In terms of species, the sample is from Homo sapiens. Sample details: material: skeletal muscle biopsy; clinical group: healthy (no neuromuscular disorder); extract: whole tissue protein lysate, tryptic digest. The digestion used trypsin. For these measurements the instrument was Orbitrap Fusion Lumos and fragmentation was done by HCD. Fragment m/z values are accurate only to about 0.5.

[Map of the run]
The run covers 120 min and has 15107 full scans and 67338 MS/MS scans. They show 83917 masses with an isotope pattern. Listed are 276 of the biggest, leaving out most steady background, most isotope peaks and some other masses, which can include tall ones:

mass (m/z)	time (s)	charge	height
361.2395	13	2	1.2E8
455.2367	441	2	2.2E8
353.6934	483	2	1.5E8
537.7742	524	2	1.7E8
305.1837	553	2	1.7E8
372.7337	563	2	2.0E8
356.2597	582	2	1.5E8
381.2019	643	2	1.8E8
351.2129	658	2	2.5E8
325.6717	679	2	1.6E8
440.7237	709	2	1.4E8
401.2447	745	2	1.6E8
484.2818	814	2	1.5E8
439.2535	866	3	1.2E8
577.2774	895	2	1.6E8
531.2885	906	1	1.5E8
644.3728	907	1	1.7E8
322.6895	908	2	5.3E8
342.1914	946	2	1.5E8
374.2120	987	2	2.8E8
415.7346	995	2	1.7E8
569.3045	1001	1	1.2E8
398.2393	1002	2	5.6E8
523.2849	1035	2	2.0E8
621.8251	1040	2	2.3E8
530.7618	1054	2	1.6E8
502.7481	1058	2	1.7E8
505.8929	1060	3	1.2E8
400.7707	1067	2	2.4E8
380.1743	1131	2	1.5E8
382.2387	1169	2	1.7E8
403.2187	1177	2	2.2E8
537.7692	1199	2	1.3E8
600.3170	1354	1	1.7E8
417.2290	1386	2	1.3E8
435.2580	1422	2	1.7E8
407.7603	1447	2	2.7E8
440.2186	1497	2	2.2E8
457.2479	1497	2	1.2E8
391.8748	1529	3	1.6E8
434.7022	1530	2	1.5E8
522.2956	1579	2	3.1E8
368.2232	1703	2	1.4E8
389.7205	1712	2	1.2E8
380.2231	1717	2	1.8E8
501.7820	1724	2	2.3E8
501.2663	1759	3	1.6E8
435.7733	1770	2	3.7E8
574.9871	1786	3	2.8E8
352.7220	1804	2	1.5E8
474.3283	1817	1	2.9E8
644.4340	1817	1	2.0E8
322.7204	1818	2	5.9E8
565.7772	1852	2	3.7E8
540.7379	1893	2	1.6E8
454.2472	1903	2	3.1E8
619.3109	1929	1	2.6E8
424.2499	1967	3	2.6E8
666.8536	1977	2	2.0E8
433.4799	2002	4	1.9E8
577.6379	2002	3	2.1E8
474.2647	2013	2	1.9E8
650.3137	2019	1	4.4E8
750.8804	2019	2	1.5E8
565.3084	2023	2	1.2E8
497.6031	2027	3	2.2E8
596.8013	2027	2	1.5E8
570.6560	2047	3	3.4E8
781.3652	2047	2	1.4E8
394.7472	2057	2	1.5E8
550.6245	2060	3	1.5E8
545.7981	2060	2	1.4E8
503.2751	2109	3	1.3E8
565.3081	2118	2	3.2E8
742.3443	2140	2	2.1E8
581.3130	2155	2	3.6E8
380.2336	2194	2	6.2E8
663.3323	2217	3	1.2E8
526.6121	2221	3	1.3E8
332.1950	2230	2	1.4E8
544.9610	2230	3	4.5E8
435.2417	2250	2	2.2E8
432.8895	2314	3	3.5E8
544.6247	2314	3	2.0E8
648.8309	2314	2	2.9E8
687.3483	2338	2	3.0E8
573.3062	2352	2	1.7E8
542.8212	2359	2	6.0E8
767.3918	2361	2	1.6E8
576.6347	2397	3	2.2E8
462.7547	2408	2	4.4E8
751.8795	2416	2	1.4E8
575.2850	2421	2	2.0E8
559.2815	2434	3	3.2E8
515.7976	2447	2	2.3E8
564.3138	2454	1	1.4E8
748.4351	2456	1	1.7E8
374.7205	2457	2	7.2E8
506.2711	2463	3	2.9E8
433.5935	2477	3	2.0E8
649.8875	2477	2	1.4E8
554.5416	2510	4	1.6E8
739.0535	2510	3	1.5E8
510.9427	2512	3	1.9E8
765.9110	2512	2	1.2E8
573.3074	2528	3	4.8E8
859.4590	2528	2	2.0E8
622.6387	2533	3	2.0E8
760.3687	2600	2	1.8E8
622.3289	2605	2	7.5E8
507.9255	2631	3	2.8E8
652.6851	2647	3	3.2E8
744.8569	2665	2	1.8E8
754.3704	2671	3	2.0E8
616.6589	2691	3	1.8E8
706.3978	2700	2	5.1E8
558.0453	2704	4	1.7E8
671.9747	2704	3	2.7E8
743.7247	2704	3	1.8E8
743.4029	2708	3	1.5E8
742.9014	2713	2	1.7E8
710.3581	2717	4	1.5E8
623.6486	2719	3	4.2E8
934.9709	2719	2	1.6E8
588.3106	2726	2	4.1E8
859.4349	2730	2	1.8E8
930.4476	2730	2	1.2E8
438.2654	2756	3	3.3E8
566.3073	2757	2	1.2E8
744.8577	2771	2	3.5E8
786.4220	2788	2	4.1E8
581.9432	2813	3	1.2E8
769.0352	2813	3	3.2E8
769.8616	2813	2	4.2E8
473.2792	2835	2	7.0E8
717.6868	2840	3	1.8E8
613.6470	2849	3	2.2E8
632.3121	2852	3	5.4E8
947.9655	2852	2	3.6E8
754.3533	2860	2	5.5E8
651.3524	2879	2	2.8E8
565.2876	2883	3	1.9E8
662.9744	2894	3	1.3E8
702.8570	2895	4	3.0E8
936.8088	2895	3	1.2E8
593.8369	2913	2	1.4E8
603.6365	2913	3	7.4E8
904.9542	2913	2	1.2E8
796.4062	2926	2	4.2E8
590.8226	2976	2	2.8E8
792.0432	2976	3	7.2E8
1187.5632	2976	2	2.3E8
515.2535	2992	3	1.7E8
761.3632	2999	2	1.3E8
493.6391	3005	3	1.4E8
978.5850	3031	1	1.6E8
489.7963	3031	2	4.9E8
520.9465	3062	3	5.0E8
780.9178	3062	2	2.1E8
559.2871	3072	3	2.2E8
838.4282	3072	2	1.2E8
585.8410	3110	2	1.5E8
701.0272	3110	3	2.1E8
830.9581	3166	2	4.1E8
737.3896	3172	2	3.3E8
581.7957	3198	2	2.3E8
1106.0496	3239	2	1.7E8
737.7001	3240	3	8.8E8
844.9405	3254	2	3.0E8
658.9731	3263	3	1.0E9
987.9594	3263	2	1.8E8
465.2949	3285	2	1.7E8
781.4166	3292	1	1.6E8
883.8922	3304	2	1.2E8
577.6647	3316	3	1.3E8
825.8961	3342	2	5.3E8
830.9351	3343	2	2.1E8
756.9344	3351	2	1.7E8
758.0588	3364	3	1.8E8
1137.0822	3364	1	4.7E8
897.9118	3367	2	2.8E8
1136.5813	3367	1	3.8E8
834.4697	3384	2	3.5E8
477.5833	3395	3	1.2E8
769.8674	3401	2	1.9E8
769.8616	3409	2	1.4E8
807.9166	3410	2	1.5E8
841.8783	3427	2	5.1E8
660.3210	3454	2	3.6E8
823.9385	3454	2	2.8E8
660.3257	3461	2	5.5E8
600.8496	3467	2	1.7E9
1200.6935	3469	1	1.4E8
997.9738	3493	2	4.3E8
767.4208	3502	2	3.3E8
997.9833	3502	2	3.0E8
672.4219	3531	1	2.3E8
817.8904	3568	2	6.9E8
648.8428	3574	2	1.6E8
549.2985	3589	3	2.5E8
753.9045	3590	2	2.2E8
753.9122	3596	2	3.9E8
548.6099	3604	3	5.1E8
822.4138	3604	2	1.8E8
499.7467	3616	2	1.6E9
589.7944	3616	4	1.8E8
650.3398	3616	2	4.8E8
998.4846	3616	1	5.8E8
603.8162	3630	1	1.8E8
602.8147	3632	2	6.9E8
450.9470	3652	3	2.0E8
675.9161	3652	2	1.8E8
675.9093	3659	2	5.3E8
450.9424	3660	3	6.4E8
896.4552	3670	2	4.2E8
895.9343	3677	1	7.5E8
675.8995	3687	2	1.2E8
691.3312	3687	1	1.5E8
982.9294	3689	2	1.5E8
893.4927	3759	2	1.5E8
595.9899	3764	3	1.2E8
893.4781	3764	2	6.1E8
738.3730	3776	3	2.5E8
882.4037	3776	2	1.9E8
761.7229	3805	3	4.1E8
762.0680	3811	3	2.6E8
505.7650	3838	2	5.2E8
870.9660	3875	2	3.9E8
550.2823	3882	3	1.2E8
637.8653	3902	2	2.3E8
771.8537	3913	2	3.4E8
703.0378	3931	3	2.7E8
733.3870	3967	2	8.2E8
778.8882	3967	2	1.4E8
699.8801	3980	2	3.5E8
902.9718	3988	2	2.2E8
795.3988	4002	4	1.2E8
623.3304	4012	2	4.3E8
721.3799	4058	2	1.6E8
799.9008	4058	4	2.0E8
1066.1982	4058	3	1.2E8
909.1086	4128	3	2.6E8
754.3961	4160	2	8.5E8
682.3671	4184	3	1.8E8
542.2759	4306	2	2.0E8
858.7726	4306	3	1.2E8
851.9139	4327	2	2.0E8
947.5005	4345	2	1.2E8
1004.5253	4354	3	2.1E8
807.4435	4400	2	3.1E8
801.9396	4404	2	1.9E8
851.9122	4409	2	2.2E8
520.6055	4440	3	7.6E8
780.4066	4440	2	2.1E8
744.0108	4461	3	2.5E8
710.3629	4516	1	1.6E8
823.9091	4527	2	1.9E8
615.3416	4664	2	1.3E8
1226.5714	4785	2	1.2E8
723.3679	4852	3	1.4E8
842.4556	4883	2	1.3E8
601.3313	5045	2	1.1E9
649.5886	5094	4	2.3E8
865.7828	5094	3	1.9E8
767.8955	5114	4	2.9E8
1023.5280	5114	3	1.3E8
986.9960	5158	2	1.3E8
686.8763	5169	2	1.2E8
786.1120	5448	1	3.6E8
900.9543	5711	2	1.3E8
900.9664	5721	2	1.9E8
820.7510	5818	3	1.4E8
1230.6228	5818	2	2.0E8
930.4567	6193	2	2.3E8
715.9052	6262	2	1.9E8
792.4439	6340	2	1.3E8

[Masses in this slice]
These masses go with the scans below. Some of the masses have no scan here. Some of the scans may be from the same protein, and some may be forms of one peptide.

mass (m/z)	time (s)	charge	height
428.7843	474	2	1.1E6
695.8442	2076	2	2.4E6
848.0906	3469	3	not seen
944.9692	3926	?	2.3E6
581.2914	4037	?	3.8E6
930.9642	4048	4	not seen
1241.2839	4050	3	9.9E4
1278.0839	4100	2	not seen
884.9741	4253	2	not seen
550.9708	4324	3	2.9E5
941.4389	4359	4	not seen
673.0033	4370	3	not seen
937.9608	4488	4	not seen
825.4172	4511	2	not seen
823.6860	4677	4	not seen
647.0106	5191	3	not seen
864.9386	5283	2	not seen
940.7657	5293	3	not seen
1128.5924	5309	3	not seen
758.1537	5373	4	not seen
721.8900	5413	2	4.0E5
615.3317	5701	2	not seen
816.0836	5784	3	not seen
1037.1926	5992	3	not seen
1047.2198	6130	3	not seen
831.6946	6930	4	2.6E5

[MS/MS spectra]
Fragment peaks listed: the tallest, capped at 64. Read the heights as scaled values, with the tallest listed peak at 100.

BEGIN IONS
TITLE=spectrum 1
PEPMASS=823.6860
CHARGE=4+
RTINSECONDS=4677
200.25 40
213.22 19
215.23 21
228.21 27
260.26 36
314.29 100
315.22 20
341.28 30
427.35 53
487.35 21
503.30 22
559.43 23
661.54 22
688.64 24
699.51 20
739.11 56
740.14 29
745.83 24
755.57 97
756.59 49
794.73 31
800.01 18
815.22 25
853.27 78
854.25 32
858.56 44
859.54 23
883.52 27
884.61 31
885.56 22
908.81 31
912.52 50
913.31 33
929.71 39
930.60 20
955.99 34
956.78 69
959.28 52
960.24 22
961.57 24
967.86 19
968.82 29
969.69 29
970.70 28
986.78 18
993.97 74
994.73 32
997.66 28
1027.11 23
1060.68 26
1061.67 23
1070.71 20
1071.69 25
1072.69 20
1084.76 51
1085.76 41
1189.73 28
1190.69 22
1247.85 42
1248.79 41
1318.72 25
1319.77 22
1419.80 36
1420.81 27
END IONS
Interpretation: [Formyl]-SVVLMSHLGRPDGVPMPDKYSLEPVAVELK
How sure: 80%
Other contenders: S[Formyl]VVLMSHLGRPDGVPMPDKYSLEPVAVELK (5%)
Localization is not certain.
Fragment ions under the best match: 215.23 b2, 260.26 y2, 314.29 b3, 427.35 b4, 559.43 y5, 688.64 y12^2, 739.11 b14^2, 755.57 y7, 756.59 y7+i, 794.73 y14^2, 800.01 y22^3, 853.27 b16^2, 883.52 y24^3, 884.61 y8, 885.56 y8+i, 908.81 y16^2, 955.99 y26^3, 959.28 b18^2, 968.82 b27^3, 986.78 y18^2, 993.97 y27^3, 997.66 y9, 1084.76 y10, 1085.76 y10+i, 1247.85 y11, 1248.79 y11+i

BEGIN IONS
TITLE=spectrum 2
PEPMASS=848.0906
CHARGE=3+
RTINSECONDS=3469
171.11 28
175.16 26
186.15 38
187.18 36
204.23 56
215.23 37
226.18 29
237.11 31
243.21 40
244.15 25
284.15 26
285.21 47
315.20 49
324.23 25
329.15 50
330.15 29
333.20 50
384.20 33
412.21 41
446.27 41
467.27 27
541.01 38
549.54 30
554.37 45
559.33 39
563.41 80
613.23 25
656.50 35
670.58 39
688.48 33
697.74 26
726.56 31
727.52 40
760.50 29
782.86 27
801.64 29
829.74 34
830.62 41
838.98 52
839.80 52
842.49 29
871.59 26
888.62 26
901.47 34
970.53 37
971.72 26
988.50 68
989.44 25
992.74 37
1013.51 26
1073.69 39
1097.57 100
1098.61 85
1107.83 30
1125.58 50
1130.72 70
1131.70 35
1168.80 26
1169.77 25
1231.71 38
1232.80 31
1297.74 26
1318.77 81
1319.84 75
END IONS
Interpretation: [Formyl]-WNTEDKVSHVSTGGGASLELLEGK
How sure: 90%
Other contenders: none in contention
Fragment ions: 204.23 y2, 215.23 b1, 329.15 b2, 333.20 y3, 412.21 b3-H2O, 446.27 y4, 559.33 b4 or y5, 563.41 b9^2, 613.23 b10^2 or b18-H2O^3, 656.50 b11^2, 688.48 y6, 801.64 y7, 842.49 precursor-H2O^3, 888.62 y8, 901.47 b7, 970.53 b8-H2O, 971.72 b8-H2O+i, 988.50 b8, 989.44 b8+i, 992.74 y20^2 or b19^2, 1073.69 y11, 1107.83 y22^2, 1125.58 b9, 1130.72 y12, 1131.70 y12+i, 1231.71 y13, 1232.80 y13+i, 1318.77 y14, 1319.84 y14+i

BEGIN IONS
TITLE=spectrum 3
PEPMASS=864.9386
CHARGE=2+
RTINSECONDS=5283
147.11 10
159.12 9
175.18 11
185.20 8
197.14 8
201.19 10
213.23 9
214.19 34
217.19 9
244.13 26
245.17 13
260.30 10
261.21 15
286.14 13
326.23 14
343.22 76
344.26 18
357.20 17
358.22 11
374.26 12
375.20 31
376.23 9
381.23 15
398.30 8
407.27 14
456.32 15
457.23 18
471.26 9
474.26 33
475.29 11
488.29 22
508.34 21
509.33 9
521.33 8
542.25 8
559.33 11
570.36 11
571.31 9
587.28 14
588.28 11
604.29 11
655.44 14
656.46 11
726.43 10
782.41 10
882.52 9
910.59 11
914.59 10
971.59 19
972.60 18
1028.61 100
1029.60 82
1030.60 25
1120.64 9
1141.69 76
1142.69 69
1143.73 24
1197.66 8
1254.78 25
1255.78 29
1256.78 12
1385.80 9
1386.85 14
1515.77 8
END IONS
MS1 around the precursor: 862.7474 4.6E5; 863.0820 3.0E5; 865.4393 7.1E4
Interpretation: VNEMIIGGGMAFTFLK via the M+1 peak
How sure: 25%
Other contenders: none in contention
Fragment ions: 147.11 y1, 197.14 b2-NH3, 214.19 b2, 260.30 y2, 326.23 b3-NH3, 343.22 b3, 407.27 y3, 456.32 b4-H2O, 457.23 b4-NH3, 474.26 b4, 475.29 b4+i, 508.34 y4, 509.33 y4+i, 559.33 a5, 570.36 b5-NH3, 587.28 b5, 655.44 y5, 726.43 y6, 914.59 y8, 971.59 y9, 1028.61 y10, 1029.60 y10+i, 1141.69 y11, 1142.69 y11+i, 1254.78 y12, 1385.80 y13

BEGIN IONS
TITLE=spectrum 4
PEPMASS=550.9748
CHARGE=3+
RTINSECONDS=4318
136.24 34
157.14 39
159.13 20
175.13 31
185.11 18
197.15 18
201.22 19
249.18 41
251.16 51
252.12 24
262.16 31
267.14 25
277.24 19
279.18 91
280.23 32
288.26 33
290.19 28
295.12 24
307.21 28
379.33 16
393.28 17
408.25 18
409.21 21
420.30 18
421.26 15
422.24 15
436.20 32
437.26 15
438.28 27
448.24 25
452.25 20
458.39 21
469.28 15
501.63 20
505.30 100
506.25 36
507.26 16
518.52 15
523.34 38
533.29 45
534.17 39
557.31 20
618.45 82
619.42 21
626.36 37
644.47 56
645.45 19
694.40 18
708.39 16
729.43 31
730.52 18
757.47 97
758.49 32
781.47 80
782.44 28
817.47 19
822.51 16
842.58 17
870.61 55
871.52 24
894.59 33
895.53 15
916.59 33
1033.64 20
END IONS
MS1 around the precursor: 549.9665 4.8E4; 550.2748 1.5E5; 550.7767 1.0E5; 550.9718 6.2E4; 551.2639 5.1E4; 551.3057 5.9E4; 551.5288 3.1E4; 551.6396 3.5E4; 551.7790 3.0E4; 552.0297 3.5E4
Interpretation: RPFGVSLLYIGWDK
How sure: 99%
Other contenders: none in contention
Fragment ions: 136.24 imm. Y, 159.13 imm. W, 201.22 b3^2, 262.16 y2, 279.18 b5^2, 379.33 b7^2, 436.20 b8^2, 448.24 y3, 458.39 b4, 505.30 y4, 506.25 y4+i, 557.31 b5, 618.45 y5, 619.42 y5+i, 644.47 b6, 645.45 b6+i, 757.47 b7, 758.49 b7+i, 781.47 y6, 782.44 y6+i, 870.61 b8, 871.52 b8+i, 894.59 y7, 895.53 y7+i, 1033.64 b9

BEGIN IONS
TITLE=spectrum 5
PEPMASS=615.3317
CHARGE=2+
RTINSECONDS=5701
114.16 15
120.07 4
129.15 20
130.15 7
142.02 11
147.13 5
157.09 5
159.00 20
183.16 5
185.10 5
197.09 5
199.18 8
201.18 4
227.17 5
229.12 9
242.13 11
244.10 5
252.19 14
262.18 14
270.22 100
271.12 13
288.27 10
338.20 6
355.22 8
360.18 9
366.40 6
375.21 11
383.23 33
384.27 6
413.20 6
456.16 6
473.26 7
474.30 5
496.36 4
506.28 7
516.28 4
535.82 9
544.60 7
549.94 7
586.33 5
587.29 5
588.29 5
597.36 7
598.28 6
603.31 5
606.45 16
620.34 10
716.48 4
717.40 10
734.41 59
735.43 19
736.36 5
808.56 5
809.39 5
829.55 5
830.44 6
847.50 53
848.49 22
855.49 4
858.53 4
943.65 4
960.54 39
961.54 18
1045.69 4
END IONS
Interpretation: [Formyl]-IQLINNMLDK
How sure: 85%
Other contenders: none in contention
Fragment ions: 114.16 a1, 129.15 y1-H2O, 142.02 b1, 147.13 y1, 242.13 a2, 244.10 y2-H2O, 252.19 b2-H2O, 262.18 y2, 270.22 b2, 355.22 a3, 375.21 y3, 383.23 b3, 384.27 b3+i, 496.36 b4, 506.28 y4, 535.82 y9-H2O^2, 603.31 y5-NH3, 606.45 precursor-H2O^2, 620.34 y5, 717.40 y6-NH3, 734.41 y6, 735.43 y6+i, 830.44 y7-NH3, 847.50 y7, 848.49 y7+i, 855.49 b7, 960.54 y8, 961.54 y8+i

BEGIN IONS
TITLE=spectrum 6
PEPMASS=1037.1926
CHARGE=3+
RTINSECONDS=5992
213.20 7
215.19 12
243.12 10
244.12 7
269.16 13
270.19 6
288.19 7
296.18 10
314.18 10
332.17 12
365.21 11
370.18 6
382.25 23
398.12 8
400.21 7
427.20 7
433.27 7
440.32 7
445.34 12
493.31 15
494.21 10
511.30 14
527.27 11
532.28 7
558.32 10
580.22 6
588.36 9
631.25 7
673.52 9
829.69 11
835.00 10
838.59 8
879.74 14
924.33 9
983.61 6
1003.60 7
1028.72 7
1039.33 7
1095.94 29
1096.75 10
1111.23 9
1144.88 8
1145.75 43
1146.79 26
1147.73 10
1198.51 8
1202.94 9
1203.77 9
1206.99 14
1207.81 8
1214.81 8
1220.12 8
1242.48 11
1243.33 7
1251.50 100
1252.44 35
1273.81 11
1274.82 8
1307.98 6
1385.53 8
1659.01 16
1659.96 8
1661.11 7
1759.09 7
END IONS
Interpretation: ELAS[Phospho]QPDVDGFLVGGASLKPEFVDIINAK
How sure: 95%
Other contenders: none in contention
Fragment ions: 215.19 a2, 243.12 b2, 296.18 b3-H2O, 314.18 b3, 332.17 y3, 445.34 y4, 511.30 b5-H3PO4, 558.32 y5, 673.52 y6, 879.74 y17^2, 1095.94 y21^2 or b21^2, 1145.75 y10, 1146.79 y10+i, 1202.94 y23^2, 1251.50 y24^2, 1273.81 y11, 1274.82 y11+i, 1385.53 y27-H3PO4^2, 1659.01 y16, 1659.96 y16+i

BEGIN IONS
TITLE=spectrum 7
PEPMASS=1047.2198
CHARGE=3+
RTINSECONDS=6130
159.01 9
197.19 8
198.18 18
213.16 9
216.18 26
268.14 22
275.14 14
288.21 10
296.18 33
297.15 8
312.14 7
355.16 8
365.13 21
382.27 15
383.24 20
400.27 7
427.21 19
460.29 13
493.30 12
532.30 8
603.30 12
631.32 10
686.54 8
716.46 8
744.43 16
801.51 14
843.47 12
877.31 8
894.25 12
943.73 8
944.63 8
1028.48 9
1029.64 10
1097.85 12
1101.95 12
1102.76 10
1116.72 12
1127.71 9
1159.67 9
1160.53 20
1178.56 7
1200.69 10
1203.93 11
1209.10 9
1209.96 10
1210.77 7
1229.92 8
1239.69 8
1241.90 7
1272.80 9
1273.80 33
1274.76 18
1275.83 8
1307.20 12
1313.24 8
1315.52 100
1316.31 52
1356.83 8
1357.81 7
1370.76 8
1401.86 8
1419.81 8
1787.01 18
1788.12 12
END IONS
Interpretation: ELAS[Dehydrated]QPDVDGFLVGGASLKPEFVDIINAKQ
How sure: 20%
Other contenders: E[Dehydrated]LASQPDVDGFLVGGASLKPEFVDIINAKQ (20%)
Localization is not certain.
Fragment ions under the best match: 275.14 y2, 296.18 b3-H2O, 355.16 a4, 365.13 b4-H2O, 383.24 b4, 460.29 y4, 493.30 b5-H2O, 686.54 y6, 716.46 y20^3, 801.51 y7, 877.31 y25^3, 894.25 y17^2, 943.73 y18^2, 1029.64 y9-H2O, 1159.67 y22^2 or y10-NH3, 1209.10 y23^2, 1273.80 y11, 1274.76 y11+i, 1315.52 y25^2, 1401.86 y12, 1787.01 y17, 1788.12 y17+i

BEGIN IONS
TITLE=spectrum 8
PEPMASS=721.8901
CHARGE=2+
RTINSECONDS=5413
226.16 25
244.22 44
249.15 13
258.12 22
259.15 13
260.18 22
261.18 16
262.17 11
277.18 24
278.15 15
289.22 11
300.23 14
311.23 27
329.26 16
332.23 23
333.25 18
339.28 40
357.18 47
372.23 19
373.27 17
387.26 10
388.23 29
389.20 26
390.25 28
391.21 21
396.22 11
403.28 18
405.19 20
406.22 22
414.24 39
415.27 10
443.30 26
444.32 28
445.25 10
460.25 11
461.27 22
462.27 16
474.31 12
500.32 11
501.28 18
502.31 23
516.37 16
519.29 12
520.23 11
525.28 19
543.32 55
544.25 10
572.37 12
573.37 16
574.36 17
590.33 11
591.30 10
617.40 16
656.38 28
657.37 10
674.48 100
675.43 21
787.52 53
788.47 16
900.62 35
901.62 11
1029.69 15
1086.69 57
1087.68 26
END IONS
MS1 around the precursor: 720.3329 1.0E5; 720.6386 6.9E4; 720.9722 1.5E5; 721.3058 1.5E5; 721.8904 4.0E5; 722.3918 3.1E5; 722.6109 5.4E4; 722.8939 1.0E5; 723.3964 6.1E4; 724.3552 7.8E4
Interpretation: [Formyl]-QSLGELIGTLNAAK
How sure: 90%
Other contenders: none in contention
Fragment ions: 226.16 b2-H2O, 244.22 b2, 289.22 y3, 329.26 a3, 339.28 b3-H2O, 357.18 b3, 396.22 b4-H2O, 403.28 y4, 414.24 b4, 415.27 b4+i, 516.37 y5, 525.28 b5-H2O, 543.32 b5, 544.25 b5+i, 617.40 y6, 656.38 b6, 674.48 y7, 675.43 y7+i, 787.52 y8, 788.47 y8+i, 900.62 y9, 901.62 y9+i, 1029.69 y10, 1086.69 y11, 1087.68 y11+i

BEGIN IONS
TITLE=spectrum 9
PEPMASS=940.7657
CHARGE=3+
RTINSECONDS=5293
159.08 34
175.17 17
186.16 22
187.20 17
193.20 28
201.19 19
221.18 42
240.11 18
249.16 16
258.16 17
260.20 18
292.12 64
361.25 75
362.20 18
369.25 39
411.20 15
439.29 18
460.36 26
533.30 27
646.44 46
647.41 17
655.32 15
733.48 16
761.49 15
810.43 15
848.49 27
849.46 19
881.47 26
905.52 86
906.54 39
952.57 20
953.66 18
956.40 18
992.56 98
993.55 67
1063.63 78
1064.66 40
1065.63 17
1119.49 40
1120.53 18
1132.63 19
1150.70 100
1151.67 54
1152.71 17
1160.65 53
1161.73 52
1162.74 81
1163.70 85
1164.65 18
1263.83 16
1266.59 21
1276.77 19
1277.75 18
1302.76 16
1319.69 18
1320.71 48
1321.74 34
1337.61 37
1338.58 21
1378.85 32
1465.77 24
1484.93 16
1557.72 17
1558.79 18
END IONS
Interpretation: GYAFSEDGEYFAYGLSASGSDWVTIK
How sure: 99%
Other contenders: none in contention
Fragment ions: 159.08 imm. W, 193.20 a2, 221.18 b2, 260.20 y2, 292.12 b3, 361.25 y3, 362.20 y3+i, 411.20 a4, 439.29 b4, 460.36 y4, 646.44 y5, 647.41 y5+i, 655.32 b6, 733.48 y14-H2O^2, 761.49 y6, 848.49 y7, 849.46 y7+i, 905.52 y8, 906.54 y8+i, 956.40 b9, 992.56 y9, 993.55 y9+i, 1063.63 y10, 1064.66 y10+i, 1119.49 b10, 1120.53 b10+i, 1132.63 y11-H2O, 1150.70 y11, 1151.67 y11+i, 1263.83 y12, 1266.59 b11, 1302.76 y13-H2O, 1320.71 y13, 1321.74 y13+i, 1337.61 b12 or b25^2, 1465.77 y14-H2O, 1557.72 b14, 1558.79 b14+i

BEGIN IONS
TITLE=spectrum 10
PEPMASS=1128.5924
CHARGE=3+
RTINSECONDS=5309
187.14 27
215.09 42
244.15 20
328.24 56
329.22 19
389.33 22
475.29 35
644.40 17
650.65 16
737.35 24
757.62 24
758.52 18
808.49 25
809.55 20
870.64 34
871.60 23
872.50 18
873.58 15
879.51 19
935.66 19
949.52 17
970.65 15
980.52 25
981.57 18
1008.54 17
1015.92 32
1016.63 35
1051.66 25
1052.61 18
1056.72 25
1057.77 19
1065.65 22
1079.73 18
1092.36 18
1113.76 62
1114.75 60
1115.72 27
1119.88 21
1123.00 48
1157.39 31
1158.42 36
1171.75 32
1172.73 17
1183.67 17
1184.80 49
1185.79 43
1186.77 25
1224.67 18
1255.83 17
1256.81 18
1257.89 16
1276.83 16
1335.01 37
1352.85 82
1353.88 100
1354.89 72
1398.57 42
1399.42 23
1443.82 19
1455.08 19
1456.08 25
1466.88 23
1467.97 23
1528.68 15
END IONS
Interpretation: DVLFLKDCVGPEVEKACANPAAGSVILLENLR
How sure: 99%
Other contenders: none in contention
Fragment ions: 187.14 a2, 215.09 b2, 328.24 b3, 475.29 b4, 644.40 y5, 757.62 y6, 870.64 y7, 871.60 y7+i, 970.65 y28^3, 1016.63 b19^2, 1056.72 y9, 1057.77 y9+i, 1113.76 y10, 1123.00 precursor-H2O^3, 1184.80 y11, 1185.79 y11+i, 1255.83 y12, 1335.01 y26^2, 1352.85 y13, 1398.57 y27^2, 1466.88 y14, 1467.97 y14+i, 1528.68 y29^2

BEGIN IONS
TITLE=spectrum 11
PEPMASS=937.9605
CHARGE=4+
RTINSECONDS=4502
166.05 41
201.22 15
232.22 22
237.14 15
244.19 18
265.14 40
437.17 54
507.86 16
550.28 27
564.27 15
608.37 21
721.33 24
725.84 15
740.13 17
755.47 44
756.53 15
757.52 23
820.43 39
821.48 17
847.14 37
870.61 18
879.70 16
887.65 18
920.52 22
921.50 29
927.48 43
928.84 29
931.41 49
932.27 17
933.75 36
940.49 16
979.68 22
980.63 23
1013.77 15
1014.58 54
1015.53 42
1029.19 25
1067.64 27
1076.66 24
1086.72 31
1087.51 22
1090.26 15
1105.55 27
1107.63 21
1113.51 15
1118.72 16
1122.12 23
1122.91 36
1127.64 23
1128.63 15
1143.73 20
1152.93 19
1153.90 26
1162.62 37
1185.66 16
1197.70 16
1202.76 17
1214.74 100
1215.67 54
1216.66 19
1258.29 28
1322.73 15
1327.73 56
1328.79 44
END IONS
Interpretation: [Formyl]-HVGDLGNVTADKDGVADVSIEDSVISLSGDHC[Carbamidomethyl]IIGR
How sure: 70%
Other contenders: none in contention
Fragment ions: 166.05 b1, 232.22 y2, 237.14 a2, 265.14 b2, 437.17 b4, 507.86 y9^2, 550.28 b5, 721.33 b7, 755.47 y6, 756.53 y6+i, 757.52 y14^2, 820.43 b8, 821.48 b8+i, 847.14 b17^2, 870.61 y7, 879.70 y16^2, 887.65 b18-H2O^2, 921.50 b9, 927.48 y8, 933.75 precursor-H2O^4, 979.68 y18^2, 1014.58 y9, 1015.53 y9+i, 1029.19 y19^2, 1086.72 y20^2, 1107.63 b11, 1118.72 b22^2, 1122.12 y21^2, 1127.64 y10, 1128.63 y10+i, 1202.76 b24-H2O^2, 1214.74 y11, 1215.67 y11+i, 1327.73 y12, 1328.79 y12+i

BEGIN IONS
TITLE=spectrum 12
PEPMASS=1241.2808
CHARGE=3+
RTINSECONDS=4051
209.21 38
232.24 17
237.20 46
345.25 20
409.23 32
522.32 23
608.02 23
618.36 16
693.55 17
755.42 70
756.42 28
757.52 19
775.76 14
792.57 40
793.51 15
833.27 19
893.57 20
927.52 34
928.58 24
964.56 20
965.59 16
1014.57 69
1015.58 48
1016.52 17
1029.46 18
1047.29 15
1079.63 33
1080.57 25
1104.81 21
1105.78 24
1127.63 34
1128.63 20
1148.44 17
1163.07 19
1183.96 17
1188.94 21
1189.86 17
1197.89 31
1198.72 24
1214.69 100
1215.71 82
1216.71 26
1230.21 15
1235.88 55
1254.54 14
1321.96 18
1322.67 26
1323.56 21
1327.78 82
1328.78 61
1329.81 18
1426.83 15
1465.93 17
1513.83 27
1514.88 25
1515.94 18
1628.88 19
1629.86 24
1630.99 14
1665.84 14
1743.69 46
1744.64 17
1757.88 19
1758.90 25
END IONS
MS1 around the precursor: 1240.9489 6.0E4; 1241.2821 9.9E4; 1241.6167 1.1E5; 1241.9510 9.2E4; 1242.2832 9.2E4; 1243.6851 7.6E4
Interpretation: HVGDLGNVTADKDGVADVSIEDSVISLSGDHC[Carbamidomethyl]IIGR via the M+1 peak
How sure: 35%
Other contenders: none in contention
Fragment ions: 209.21 a2, 232.24 y2, 237.20 b2, 345.25 y3, 409.23 b4, 522.32 b5, 608.02 y11^2, 618.36 y5, 693.55 b7, 755.42 y6, 756.42 y6+i, 792.57 b8, 793.51 b8+i, 893.57 b9, 927.52 y8, 928.58 y8+i, 964.56 b10, 1014.57 y9, 1015.58 y9+i, 1029.46 y19^2 or b31-H2O^3, 1047.29 b21^2, 1079.63 b11, 1080.57 b11+i, 1104.81 b22^2, 1127.63 y10, 1128.63 y10+i, 1148.44 b23^2, 1197.89 b24^2, 1214.69 y11, 1215.71 y11+i, 1254.54 b25^2, 1321.96 y25^2, 1322.67 b13, 1323.56 b13+i, 1327.78 y12, 1328.78 y12+i, 1426.83 y13, 1513.83 y14, 1628.88 y15, 1629.86 y15+i, 1757.88 y16, 1758.90 y16+i

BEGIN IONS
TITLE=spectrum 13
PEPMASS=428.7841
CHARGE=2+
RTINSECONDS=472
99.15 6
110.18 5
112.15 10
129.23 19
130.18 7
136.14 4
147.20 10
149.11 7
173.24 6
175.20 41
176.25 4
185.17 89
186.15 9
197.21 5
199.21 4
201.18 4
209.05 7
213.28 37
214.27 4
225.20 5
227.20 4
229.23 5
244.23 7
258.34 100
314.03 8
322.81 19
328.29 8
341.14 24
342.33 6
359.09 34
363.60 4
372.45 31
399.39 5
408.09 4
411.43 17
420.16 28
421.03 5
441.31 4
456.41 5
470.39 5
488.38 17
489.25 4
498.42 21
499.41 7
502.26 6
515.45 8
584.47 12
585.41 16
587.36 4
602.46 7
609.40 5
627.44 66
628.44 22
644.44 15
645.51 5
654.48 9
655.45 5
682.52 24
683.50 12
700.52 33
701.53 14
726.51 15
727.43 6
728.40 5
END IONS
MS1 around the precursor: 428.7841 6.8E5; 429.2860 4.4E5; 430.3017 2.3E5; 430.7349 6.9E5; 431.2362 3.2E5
Interpretation: DLIRLVK
How sure: 35%
Other contenders: VLERVLK (20%)
More than one sequence is compatible with the scan.
Fragment ions under the best match: 129.23 y1-H2O, 147.20 y1, 201.18 a2, 258.34 y4^2, 359.09 y3, 498.42 b4, 499.41 b4+i, 515.45 y4, 682.52 a6

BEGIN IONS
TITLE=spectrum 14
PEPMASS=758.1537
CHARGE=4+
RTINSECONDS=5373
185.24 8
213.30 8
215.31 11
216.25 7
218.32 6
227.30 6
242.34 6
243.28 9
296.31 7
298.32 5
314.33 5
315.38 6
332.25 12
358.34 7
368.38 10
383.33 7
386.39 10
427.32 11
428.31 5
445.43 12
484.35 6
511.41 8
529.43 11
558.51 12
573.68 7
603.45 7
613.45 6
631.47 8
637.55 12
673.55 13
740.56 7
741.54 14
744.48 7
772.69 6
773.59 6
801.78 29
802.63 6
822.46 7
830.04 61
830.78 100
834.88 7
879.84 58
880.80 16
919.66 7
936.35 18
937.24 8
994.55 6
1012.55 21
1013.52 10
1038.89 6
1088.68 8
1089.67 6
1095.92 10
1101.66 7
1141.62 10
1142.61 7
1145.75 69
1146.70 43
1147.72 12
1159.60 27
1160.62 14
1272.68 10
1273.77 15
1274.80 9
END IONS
Relative to scan 6, the neutral mass is about 79.97 Da lighter. Shared peaks include scan 6's b2, y3, y4, y5, y6, y10, y11 and y17^2.
Interpretation: ELASQPDVDGFLVGGASLKPEFVDIINAK
How sure: 99%
Other contenders: none in contention
Fragment ions: 215.31 a2, 218.32 y2, 243.28 b2, 296.31 b3-H2O, 315.38 y3-NH3, 332.25 y3, 383.33 b4-H2O, 427.32 y4-H2O, 445.43 y4, 511.41 b5-H2O, 529.43 b5, 558.51 y5, 637.55 y11^2, 673.55 y6, 741.54 b7, 772.69 y7, 801.78 y15^2, 830.04 y16^2, 879.84 y17^2, 919.66 y8, 936.35 y18^2, 994.55 b10-H2O, 1012.55 b10, 1013.52 b10+i, 1095.92 y21^2, 1141.62 b11-H2O, 1145.75 y10, 1146.70 y10+i, 1159.60 b11, 1160.62 b11+i, 1272.68 b12, 1273.77 y11, 1274.80 y11+i

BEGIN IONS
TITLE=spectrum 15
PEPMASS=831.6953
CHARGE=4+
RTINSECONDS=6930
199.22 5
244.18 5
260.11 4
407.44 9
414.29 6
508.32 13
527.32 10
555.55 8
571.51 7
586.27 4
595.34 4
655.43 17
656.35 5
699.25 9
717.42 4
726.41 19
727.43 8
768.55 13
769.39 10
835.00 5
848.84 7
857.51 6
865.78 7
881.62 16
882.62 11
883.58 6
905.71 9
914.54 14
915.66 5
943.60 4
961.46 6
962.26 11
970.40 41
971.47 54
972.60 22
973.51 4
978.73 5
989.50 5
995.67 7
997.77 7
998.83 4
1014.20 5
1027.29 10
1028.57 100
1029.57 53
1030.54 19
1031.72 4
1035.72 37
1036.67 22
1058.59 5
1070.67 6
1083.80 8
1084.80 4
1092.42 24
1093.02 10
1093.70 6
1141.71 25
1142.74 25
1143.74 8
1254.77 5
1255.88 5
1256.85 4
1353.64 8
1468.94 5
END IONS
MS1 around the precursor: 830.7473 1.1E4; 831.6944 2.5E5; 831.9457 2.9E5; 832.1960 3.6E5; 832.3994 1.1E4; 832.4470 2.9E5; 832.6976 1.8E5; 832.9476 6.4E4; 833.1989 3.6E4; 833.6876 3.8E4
Interpretation: VADKIQLINNMLDKVNEMIIGGGMAFTFLK
How sure: 99%
Other contenders: none in contention
Fragment ions: 260.11 y2, 407.44 y3, 414.29 b4, 508.32 y4, 527.32 b5, 555.55 b10^2, 571.51 y11^2, 655.43 y5 or b6, 726.41 y6, 727.43 y6+i, 768.55 b7, 857.51 y7, 881.62 b8, 882.62 b8+i, 905.71 b16^2, 914.54 y8, 915.66 y8+i, 970.40 b17^2, 971.47 y9, 972.60 y9+i, 995.67 b9, 1028.57 y10, 1029.57 y10+i, 1035.72 b18^2, 1092.42 b19^2, 1141.71 y11, 1254.77 y12, 1468.94 b13

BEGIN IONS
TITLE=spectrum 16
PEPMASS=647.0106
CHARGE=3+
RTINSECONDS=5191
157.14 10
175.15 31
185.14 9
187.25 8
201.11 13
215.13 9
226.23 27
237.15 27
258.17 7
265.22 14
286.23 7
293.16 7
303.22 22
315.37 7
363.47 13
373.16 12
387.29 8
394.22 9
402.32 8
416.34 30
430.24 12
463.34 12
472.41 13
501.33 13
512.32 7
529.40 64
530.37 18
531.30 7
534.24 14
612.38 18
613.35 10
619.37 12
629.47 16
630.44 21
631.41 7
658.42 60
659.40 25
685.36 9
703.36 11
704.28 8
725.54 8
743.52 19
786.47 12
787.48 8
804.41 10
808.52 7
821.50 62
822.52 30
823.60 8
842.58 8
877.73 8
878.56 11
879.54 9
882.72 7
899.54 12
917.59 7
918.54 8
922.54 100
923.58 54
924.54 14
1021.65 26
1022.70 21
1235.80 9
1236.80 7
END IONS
Interpretation: SSPQFGVTLVTYELLQR via the M+1 peak
How sure: 55%
Other contenders: SSPQ[Deamidated]FGVTLVTYELLQR (20%)
A deamidated peptide is hard to tell from a heavier isotope of the unmodified one.
Fragment ions under the best match: 157.14 b2-H2O or y1-H2O, 175.15 y1 or b2, 286.23 y2-NH3, 303.22 y2, 416.34 y3, 512.32 y4-NH3, 529.40 y4, 530.37 y4+i, 658.42 y5, 659.40 y5+i, 685.36 b7-H2O, 703.36 b7, 786.47 b8-H2O, 787.48 b8-H2O+i, 804.41 b8, 821.50 y6, 822.52 y6+i, 899.54 b9-H2O, 917.59 b9, 922.54 y7, 923.58 y7+i, 1021.65 y8, 1022.70 y8+i, 1235.80 y10, 1236.80 y10+i

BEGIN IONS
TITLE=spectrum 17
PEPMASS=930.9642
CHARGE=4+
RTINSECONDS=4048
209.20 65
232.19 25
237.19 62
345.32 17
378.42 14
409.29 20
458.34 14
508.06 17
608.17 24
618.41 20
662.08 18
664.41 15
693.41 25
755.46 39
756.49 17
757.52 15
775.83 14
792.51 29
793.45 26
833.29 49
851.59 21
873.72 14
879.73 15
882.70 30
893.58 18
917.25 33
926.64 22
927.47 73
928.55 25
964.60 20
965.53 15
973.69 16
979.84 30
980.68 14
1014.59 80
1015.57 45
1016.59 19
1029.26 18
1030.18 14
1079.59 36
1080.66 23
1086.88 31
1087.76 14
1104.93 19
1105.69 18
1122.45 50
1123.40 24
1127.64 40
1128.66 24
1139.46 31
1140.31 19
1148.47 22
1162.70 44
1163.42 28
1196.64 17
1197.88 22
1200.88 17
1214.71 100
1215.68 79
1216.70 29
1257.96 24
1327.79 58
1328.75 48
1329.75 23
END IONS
Interpretation: HVGDLGNVTADKDGVADVSIEDSVISLSGDHC[Carbamidomethyl]IIGR
How sure: 99%
Other contenders: none in contention
Fragment ions: 209.20 a2, 232.19 y2, 237.19 b2, 345.32 y3, 378.42 y6^2, 409.29 b4, 458.34 y4, 508.06 y9^2, 608.17 y11^2, 618.41 y5, 662.08 b13^2, 664.41 y12^2, 693.41 b7, 755.46 y6, 756.49 y6+i, 792.51 b8, 873.72 b18-H2O^2, 879.73 y16^2, 882.70 b18^2, 893.58 b9, 917.25 b19-H2O^2, 927.47 y8, 928.55 y8+i, 964.60 b10, 965.53 b10+i, 973.69 b20-H2O^2, 979.84 y18^2, 1014.59 y9, 1015.57 y9+i, 1029.26 y19^2, 1079.59 b11, 1080.66 b11+i, 1086.88 y20^2, 1104.93 b22^2 or y32^3, 1122.45 y21^2, 1127.64 y10, 1128.66 y10+i, 1148.47 b23^2, 1162.70 y34^3 or y22-H2O^2, 1196.64 y11-H2O, 1197.88 b24^2, 1214.71 y11, 1215.68 y11+i, 1257.96 y24^2, 1327.79 y12, 1328.75 y12+i

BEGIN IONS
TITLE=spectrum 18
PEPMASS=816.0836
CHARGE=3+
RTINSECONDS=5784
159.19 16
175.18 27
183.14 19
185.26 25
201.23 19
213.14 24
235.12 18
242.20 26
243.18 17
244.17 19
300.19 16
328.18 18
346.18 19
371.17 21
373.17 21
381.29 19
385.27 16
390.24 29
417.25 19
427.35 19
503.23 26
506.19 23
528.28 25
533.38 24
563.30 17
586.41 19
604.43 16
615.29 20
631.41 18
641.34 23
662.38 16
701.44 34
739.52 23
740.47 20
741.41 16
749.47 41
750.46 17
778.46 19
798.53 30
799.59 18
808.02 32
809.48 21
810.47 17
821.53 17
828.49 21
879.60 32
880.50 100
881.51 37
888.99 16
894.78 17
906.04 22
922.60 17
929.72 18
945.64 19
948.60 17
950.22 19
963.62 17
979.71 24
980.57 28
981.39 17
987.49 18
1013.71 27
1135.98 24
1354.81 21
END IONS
Interpretation: LVEEGIVSPSDLDLVMSEGLGMR
How sure: 99%
Other contenders: none in contention
Fragment ions: 175.18 y1, 185.26 a2, 213.14 b2, 346.18 y3-NH3, 528.28 b5, 533.38 y5, 604.43 y11^2, 641.34 b6, 662.38 y6, 749.47 y7, 750.46 y7+i, 809.48 b8-H2O, 880.50 y8, 881.51 y8+i, 948.60 b18-H2O^2, 979.71 y9 or y19-H2O^2, 1354.81 b13

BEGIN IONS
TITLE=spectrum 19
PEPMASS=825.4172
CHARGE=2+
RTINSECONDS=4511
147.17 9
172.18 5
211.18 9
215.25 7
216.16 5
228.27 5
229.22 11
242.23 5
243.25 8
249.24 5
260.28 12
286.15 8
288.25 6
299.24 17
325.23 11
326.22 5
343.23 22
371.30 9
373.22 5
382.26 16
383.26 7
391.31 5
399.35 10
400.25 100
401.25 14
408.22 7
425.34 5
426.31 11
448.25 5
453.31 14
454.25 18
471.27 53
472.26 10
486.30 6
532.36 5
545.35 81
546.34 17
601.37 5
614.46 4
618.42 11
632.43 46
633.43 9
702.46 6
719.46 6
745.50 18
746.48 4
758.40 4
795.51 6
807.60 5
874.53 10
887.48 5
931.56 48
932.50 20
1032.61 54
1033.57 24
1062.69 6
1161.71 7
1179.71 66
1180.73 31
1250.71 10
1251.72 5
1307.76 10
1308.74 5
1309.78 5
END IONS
Interpretation: [Formyl]-VTNGAFTGEISPGMIK
How sure: 80%
Other contenders: VT[Formyl]NGAFTGEISPGMIK (5%)
Localization is not certain.
Fragment ions under the best match: 147.17 y1, 211.18 b2-H2O, 229.22 b2, 242.23 y2-H2O, 243.25 y2-NH3, 260.28 y2, 325.23 b3-H2O, 343.23 b3, 373.22 y3-H2O, 382.26 b4-H2O, 391.31 y3, 400.25 b4, 401.25 b4+i, 448.25 y4, 453.31 b5-H2O, 454.25 b5-NH3, 471.27 b5, 472.26 b5+i, 545.35 y5, 546.34 y5+i, 601.37 b6-NH3, 614.46 y6-H2O, 618.42 b6, 632.43 y6, 633.43 y6+i, 719.46 b7, 745.50 y7, 746.48 y7+i, 758.40 b8-H2O, 874.53 y8, 887.48 b9-H2O, 931.56 y9, 932.50 y9+i, 1032.61 y10, 1033.57 y10+i, 1161.71 y11-H2O, 1179.71 y11, 1180.73 y11+i, 1250.71 y12, 1251.72 y12+i, 1307.76 y13, 1308.74 y13+i

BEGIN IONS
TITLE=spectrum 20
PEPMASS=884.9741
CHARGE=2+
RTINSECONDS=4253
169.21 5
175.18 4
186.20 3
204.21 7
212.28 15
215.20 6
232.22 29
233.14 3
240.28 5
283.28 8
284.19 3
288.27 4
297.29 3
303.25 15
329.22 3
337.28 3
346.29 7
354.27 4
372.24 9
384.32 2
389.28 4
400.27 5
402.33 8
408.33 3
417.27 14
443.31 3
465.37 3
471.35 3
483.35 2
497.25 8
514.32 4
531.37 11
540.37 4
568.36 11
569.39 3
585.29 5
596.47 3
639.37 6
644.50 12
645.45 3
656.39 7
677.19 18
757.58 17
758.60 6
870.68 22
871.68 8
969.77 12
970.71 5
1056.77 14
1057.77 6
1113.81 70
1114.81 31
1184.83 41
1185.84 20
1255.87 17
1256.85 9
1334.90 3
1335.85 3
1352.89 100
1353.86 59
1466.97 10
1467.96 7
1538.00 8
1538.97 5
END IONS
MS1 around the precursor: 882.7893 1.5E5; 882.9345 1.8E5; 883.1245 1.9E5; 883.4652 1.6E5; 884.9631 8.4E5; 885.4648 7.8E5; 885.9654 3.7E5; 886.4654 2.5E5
Compared with scan 10, the neutral mass is about 1614.82 Da lighter. Shared peaks include scan 10's y6, y7, y9, y10, y11, y12, y13 and y14.
Interpretation: AC[Carbamidomethyl]ANPAAGSVILLENLR
How sure: 99%
Other contenders: none in contention
Fragment ions: 175.18 y1, 204.21 a2, 215.20 b2-NH3, 232.22 b2, 288.27 y2, 303.25 b3, 384.32 y3-H2O, 389.28 a4, 400.27 b4-NH3, 402.33 y3, 417.27 b4, 497.25 b5-NH3, 514.32 b5, 531.37 y4, 568.36 b6-NH3, 569.39 b6-NH3+i, 585.29 b6, 639.37 b7-NH3, 644.50 y5, 645.45 y5+i, 656.39 b7, 677.19 y13^2, 757.58 y6, 758.60 y6+i, 870.68 y7, 871.68 y7+i, 969.77 y8, 970.71 y8+i, 1056.77 y9, 1057.77 y9+i, 1113.81 y10, 1114.81 y10+i, 1184.83 y11, 1185.84 y11+i, 1255.87 y12, 1256.85 y12+i, 1334.90 y13-H2O, 1335.85 y13-NH3, 1352.89 y13, 1353.86 y13+i, 1466.97 y14, 1467.96 y14+i, 1538.00 y15, 1538.97 y15+i

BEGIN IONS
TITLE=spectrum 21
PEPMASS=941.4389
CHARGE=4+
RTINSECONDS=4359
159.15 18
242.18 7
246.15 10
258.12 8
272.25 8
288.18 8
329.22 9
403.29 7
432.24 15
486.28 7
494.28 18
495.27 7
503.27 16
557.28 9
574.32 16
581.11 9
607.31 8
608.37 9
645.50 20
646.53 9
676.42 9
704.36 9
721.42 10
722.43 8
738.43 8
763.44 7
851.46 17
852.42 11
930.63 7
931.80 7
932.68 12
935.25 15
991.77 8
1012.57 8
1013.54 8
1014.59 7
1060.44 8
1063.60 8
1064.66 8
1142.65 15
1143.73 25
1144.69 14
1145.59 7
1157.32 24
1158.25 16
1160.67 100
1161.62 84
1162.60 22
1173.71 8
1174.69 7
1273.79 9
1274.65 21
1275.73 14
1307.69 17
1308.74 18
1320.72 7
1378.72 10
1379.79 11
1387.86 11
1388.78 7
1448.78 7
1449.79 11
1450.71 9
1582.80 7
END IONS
Interpretation: no reliable match

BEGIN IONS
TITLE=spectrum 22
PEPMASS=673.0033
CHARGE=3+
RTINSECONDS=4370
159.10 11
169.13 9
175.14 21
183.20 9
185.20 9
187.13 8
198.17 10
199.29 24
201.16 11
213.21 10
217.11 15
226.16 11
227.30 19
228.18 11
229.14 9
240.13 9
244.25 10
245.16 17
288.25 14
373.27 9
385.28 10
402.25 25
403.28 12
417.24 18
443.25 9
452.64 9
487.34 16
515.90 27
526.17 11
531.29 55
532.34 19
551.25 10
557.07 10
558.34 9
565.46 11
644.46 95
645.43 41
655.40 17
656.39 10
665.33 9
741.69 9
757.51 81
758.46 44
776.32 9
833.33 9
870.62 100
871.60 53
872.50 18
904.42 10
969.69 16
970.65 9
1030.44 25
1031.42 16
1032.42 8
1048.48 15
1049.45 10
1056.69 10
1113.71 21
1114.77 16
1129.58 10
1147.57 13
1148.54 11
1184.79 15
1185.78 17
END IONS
Against scan 20, this peptide measures about 248.05 Da heavier. The peaks in common include scan 20's y4, y5, y6, y7, y8, y9, y10 and y11. Moved by the same mass: scan 20's b3 to 551.25, b4 to 665.33, b6 to 833.33, b7 to 904.42.
Interpretation: AC[Glutathione]ANPAAGSVILLENLR
How sure: 85%
Other contenders: none in contention
Fragment ions: 175.14 y1, 288.25 y2, 385.28 y3-NH3, 402.25 y3, 515.90 b9-H2O^2, 531.29 y4, 532.34 y4+i, 551.25 b3, 565.46 b10-H2O^2, 644.46 y5, 645.43 y5+i, 665.33 b4, 757.51 y6, 758.46 y6+i, 833.33 b6, 870.62 y7, 871.60 y7+i, 904.42 b7, 969.69 y8, 970.65 y8+i, 1030.44 b9-H2O, 1031.42 b9-H2O+i, 1048.48 b9, 1049.45 b9+i, 1056.69 y9, 1113.71 y10, 1114.77 y10+i, 1147.57 b10, 1148.54 b10+i, 1184.79 y11

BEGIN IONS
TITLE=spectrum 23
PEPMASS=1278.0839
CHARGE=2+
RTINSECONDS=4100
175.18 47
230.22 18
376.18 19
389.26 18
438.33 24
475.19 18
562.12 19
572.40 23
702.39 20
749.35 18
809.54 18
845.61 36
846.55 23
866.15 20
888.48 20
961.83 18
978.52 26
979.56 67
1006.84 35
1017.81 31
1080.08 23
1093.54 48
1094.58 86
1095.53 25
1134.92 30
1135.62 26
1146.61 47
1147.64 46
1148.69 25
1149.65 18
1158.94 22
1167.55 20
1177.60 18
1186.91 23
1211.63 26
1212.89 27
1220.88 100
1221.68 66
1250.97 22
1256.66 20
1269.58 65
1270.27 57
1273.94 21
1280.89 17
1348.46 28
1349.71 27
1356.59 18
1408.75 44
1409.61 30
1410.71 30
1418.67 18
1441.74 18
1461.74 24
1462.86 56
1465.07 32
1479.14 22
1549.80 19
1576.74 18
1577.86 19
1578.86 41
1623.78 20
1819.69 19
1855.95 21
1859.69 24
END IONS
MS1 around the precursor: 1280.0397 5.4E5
Interpretation: DALRDEYDDLSDLN[Deamidated]AVQMESVR
How sure: 15%
Other contenders: DALRDEYDDLSDLNAVQ[Deamidated]MESVR (10%)
Localization is not certain.
Fragment ions under the best match: 175.18 y1, 438.33 b4-H2O, 749.35 y6, 845.61 b7-H2O or b15-H2O^2, 978.52 b8, 1093.54 b9, 1211.63 y21-H2O^2, 1220.88 y21^2, 1349.71 y12, 1408.75 b12, 1409.61 b12+i, 1462.86 y13, 1577.86 y14, 1855.95 y16

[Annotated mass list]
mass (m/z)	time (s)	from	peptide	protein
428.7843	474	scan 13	DLIRLVK (only a guess)	-
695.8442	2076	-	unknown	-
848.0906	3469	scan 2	[Formyl]-WNTEDKVSHVSTGGGASLELLEGK	PGK1 (or a close relative)
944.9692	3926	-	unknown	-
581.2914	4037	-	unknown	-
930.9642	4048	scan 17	HVGDLGNVTADKDGVADVSIEDSVISLSGDHC[Carbamidomethyl]IIGR	SOD1
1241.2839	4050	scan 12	HVGDLGNVTADKDGVADVSIEDSVISLSGDHC[Carbamidomethyl]IIGR via the M+1 peak (only a guess)	SOD1, if the peptide is right
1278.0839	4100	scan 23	DALRDEYDDLSDLN[Deamidated]AVQMESVR (only a guess)	PGRMC2, if the peptide is right
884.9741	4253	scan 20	AC[Carbamidomethyl]ANPAAGSVILLENLR	PGK1
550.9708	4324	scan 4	RPFGVSLLYIGWDK	PSMA4
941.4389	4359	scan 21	unknown	-
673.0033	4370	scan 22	AC[Glutathione]ANPAAGSVILLENLR	PGK1
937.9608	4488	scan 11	[Formyl]-HVGDLGNVTADKDGVADVSIEDSVISLSGDHC[Carbamidomethyl]IIGR (uncertain)	SOD1, if the peptide is right
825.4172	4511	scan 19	[Formyl]-VTNGAFTGEISPGMIK (site uncertain)	TPI1
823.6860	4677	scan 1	[Formyl]-SVVLMSHLGRPDGVPMPDKYSLEPVAVELK (site uncertain)	PGK1
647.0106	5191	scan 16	SSPQFGVTLVTYELLQR via the M+1 peak (uncertain)	SLC25A12, if the peptide is right
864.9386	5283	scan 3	VNEMIIGGGMAFTFLK via the M+1 peak (only a guess)	PGK1, if the peptide is right
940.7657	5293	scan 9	GYAFSEDGEYFAYGLSASGSDWVTIK	PREP
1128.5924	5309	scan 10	DVLFLKDCVGPEVEKACANPAAGSVILLENLR	PGK1
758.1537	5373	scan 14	ELASQPDVDGFLVGGASLKPEFVDIINAK	TPI1
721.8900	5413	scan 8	[Formyl]-QSLGELIGTLNAAK	TPI1
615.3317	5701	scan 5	[Formyl]-IQLINNMLDK	PGK1
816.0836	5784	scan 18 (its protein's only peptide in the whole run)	LVEEGIVSPSDLDLVMSEGLGMR	CRYL1 (rests on one peptide)
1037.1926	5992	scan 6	ELAS[Phospho]QPDVDGFLVGGASLKPEFVDIINAK	TPI1
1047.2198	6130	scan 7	ELAS[Dehydrated]QPDVDGFLVGGASLKPEFVDIINAKQ (only a guess)	TPI1, if the peptide is right
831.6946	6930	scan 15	VADKIQLINNMLDKVNEMIIGGGMAFTFLK	PGK1

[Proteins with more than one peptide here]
- Scans 1, 2, 5, 10, 15, 20 and 22: 6 peptides of Phosphoglycerate kinase 1 (PGK1, P00558). These scans cover residues 57-86, 92-123, 217-246 and 383-406 of its 417 residues. 1 of the peptides could also come from a close relative. Scan 3 may belong here too.
- Scans 6, 8, 14 and 19: 3 peptides of Triosephosphate isomerase (TPI1, P60174). These scans cover residues 20-33, 70-85 and 220-248 of its 249 residues. Scan 7 may belong here too.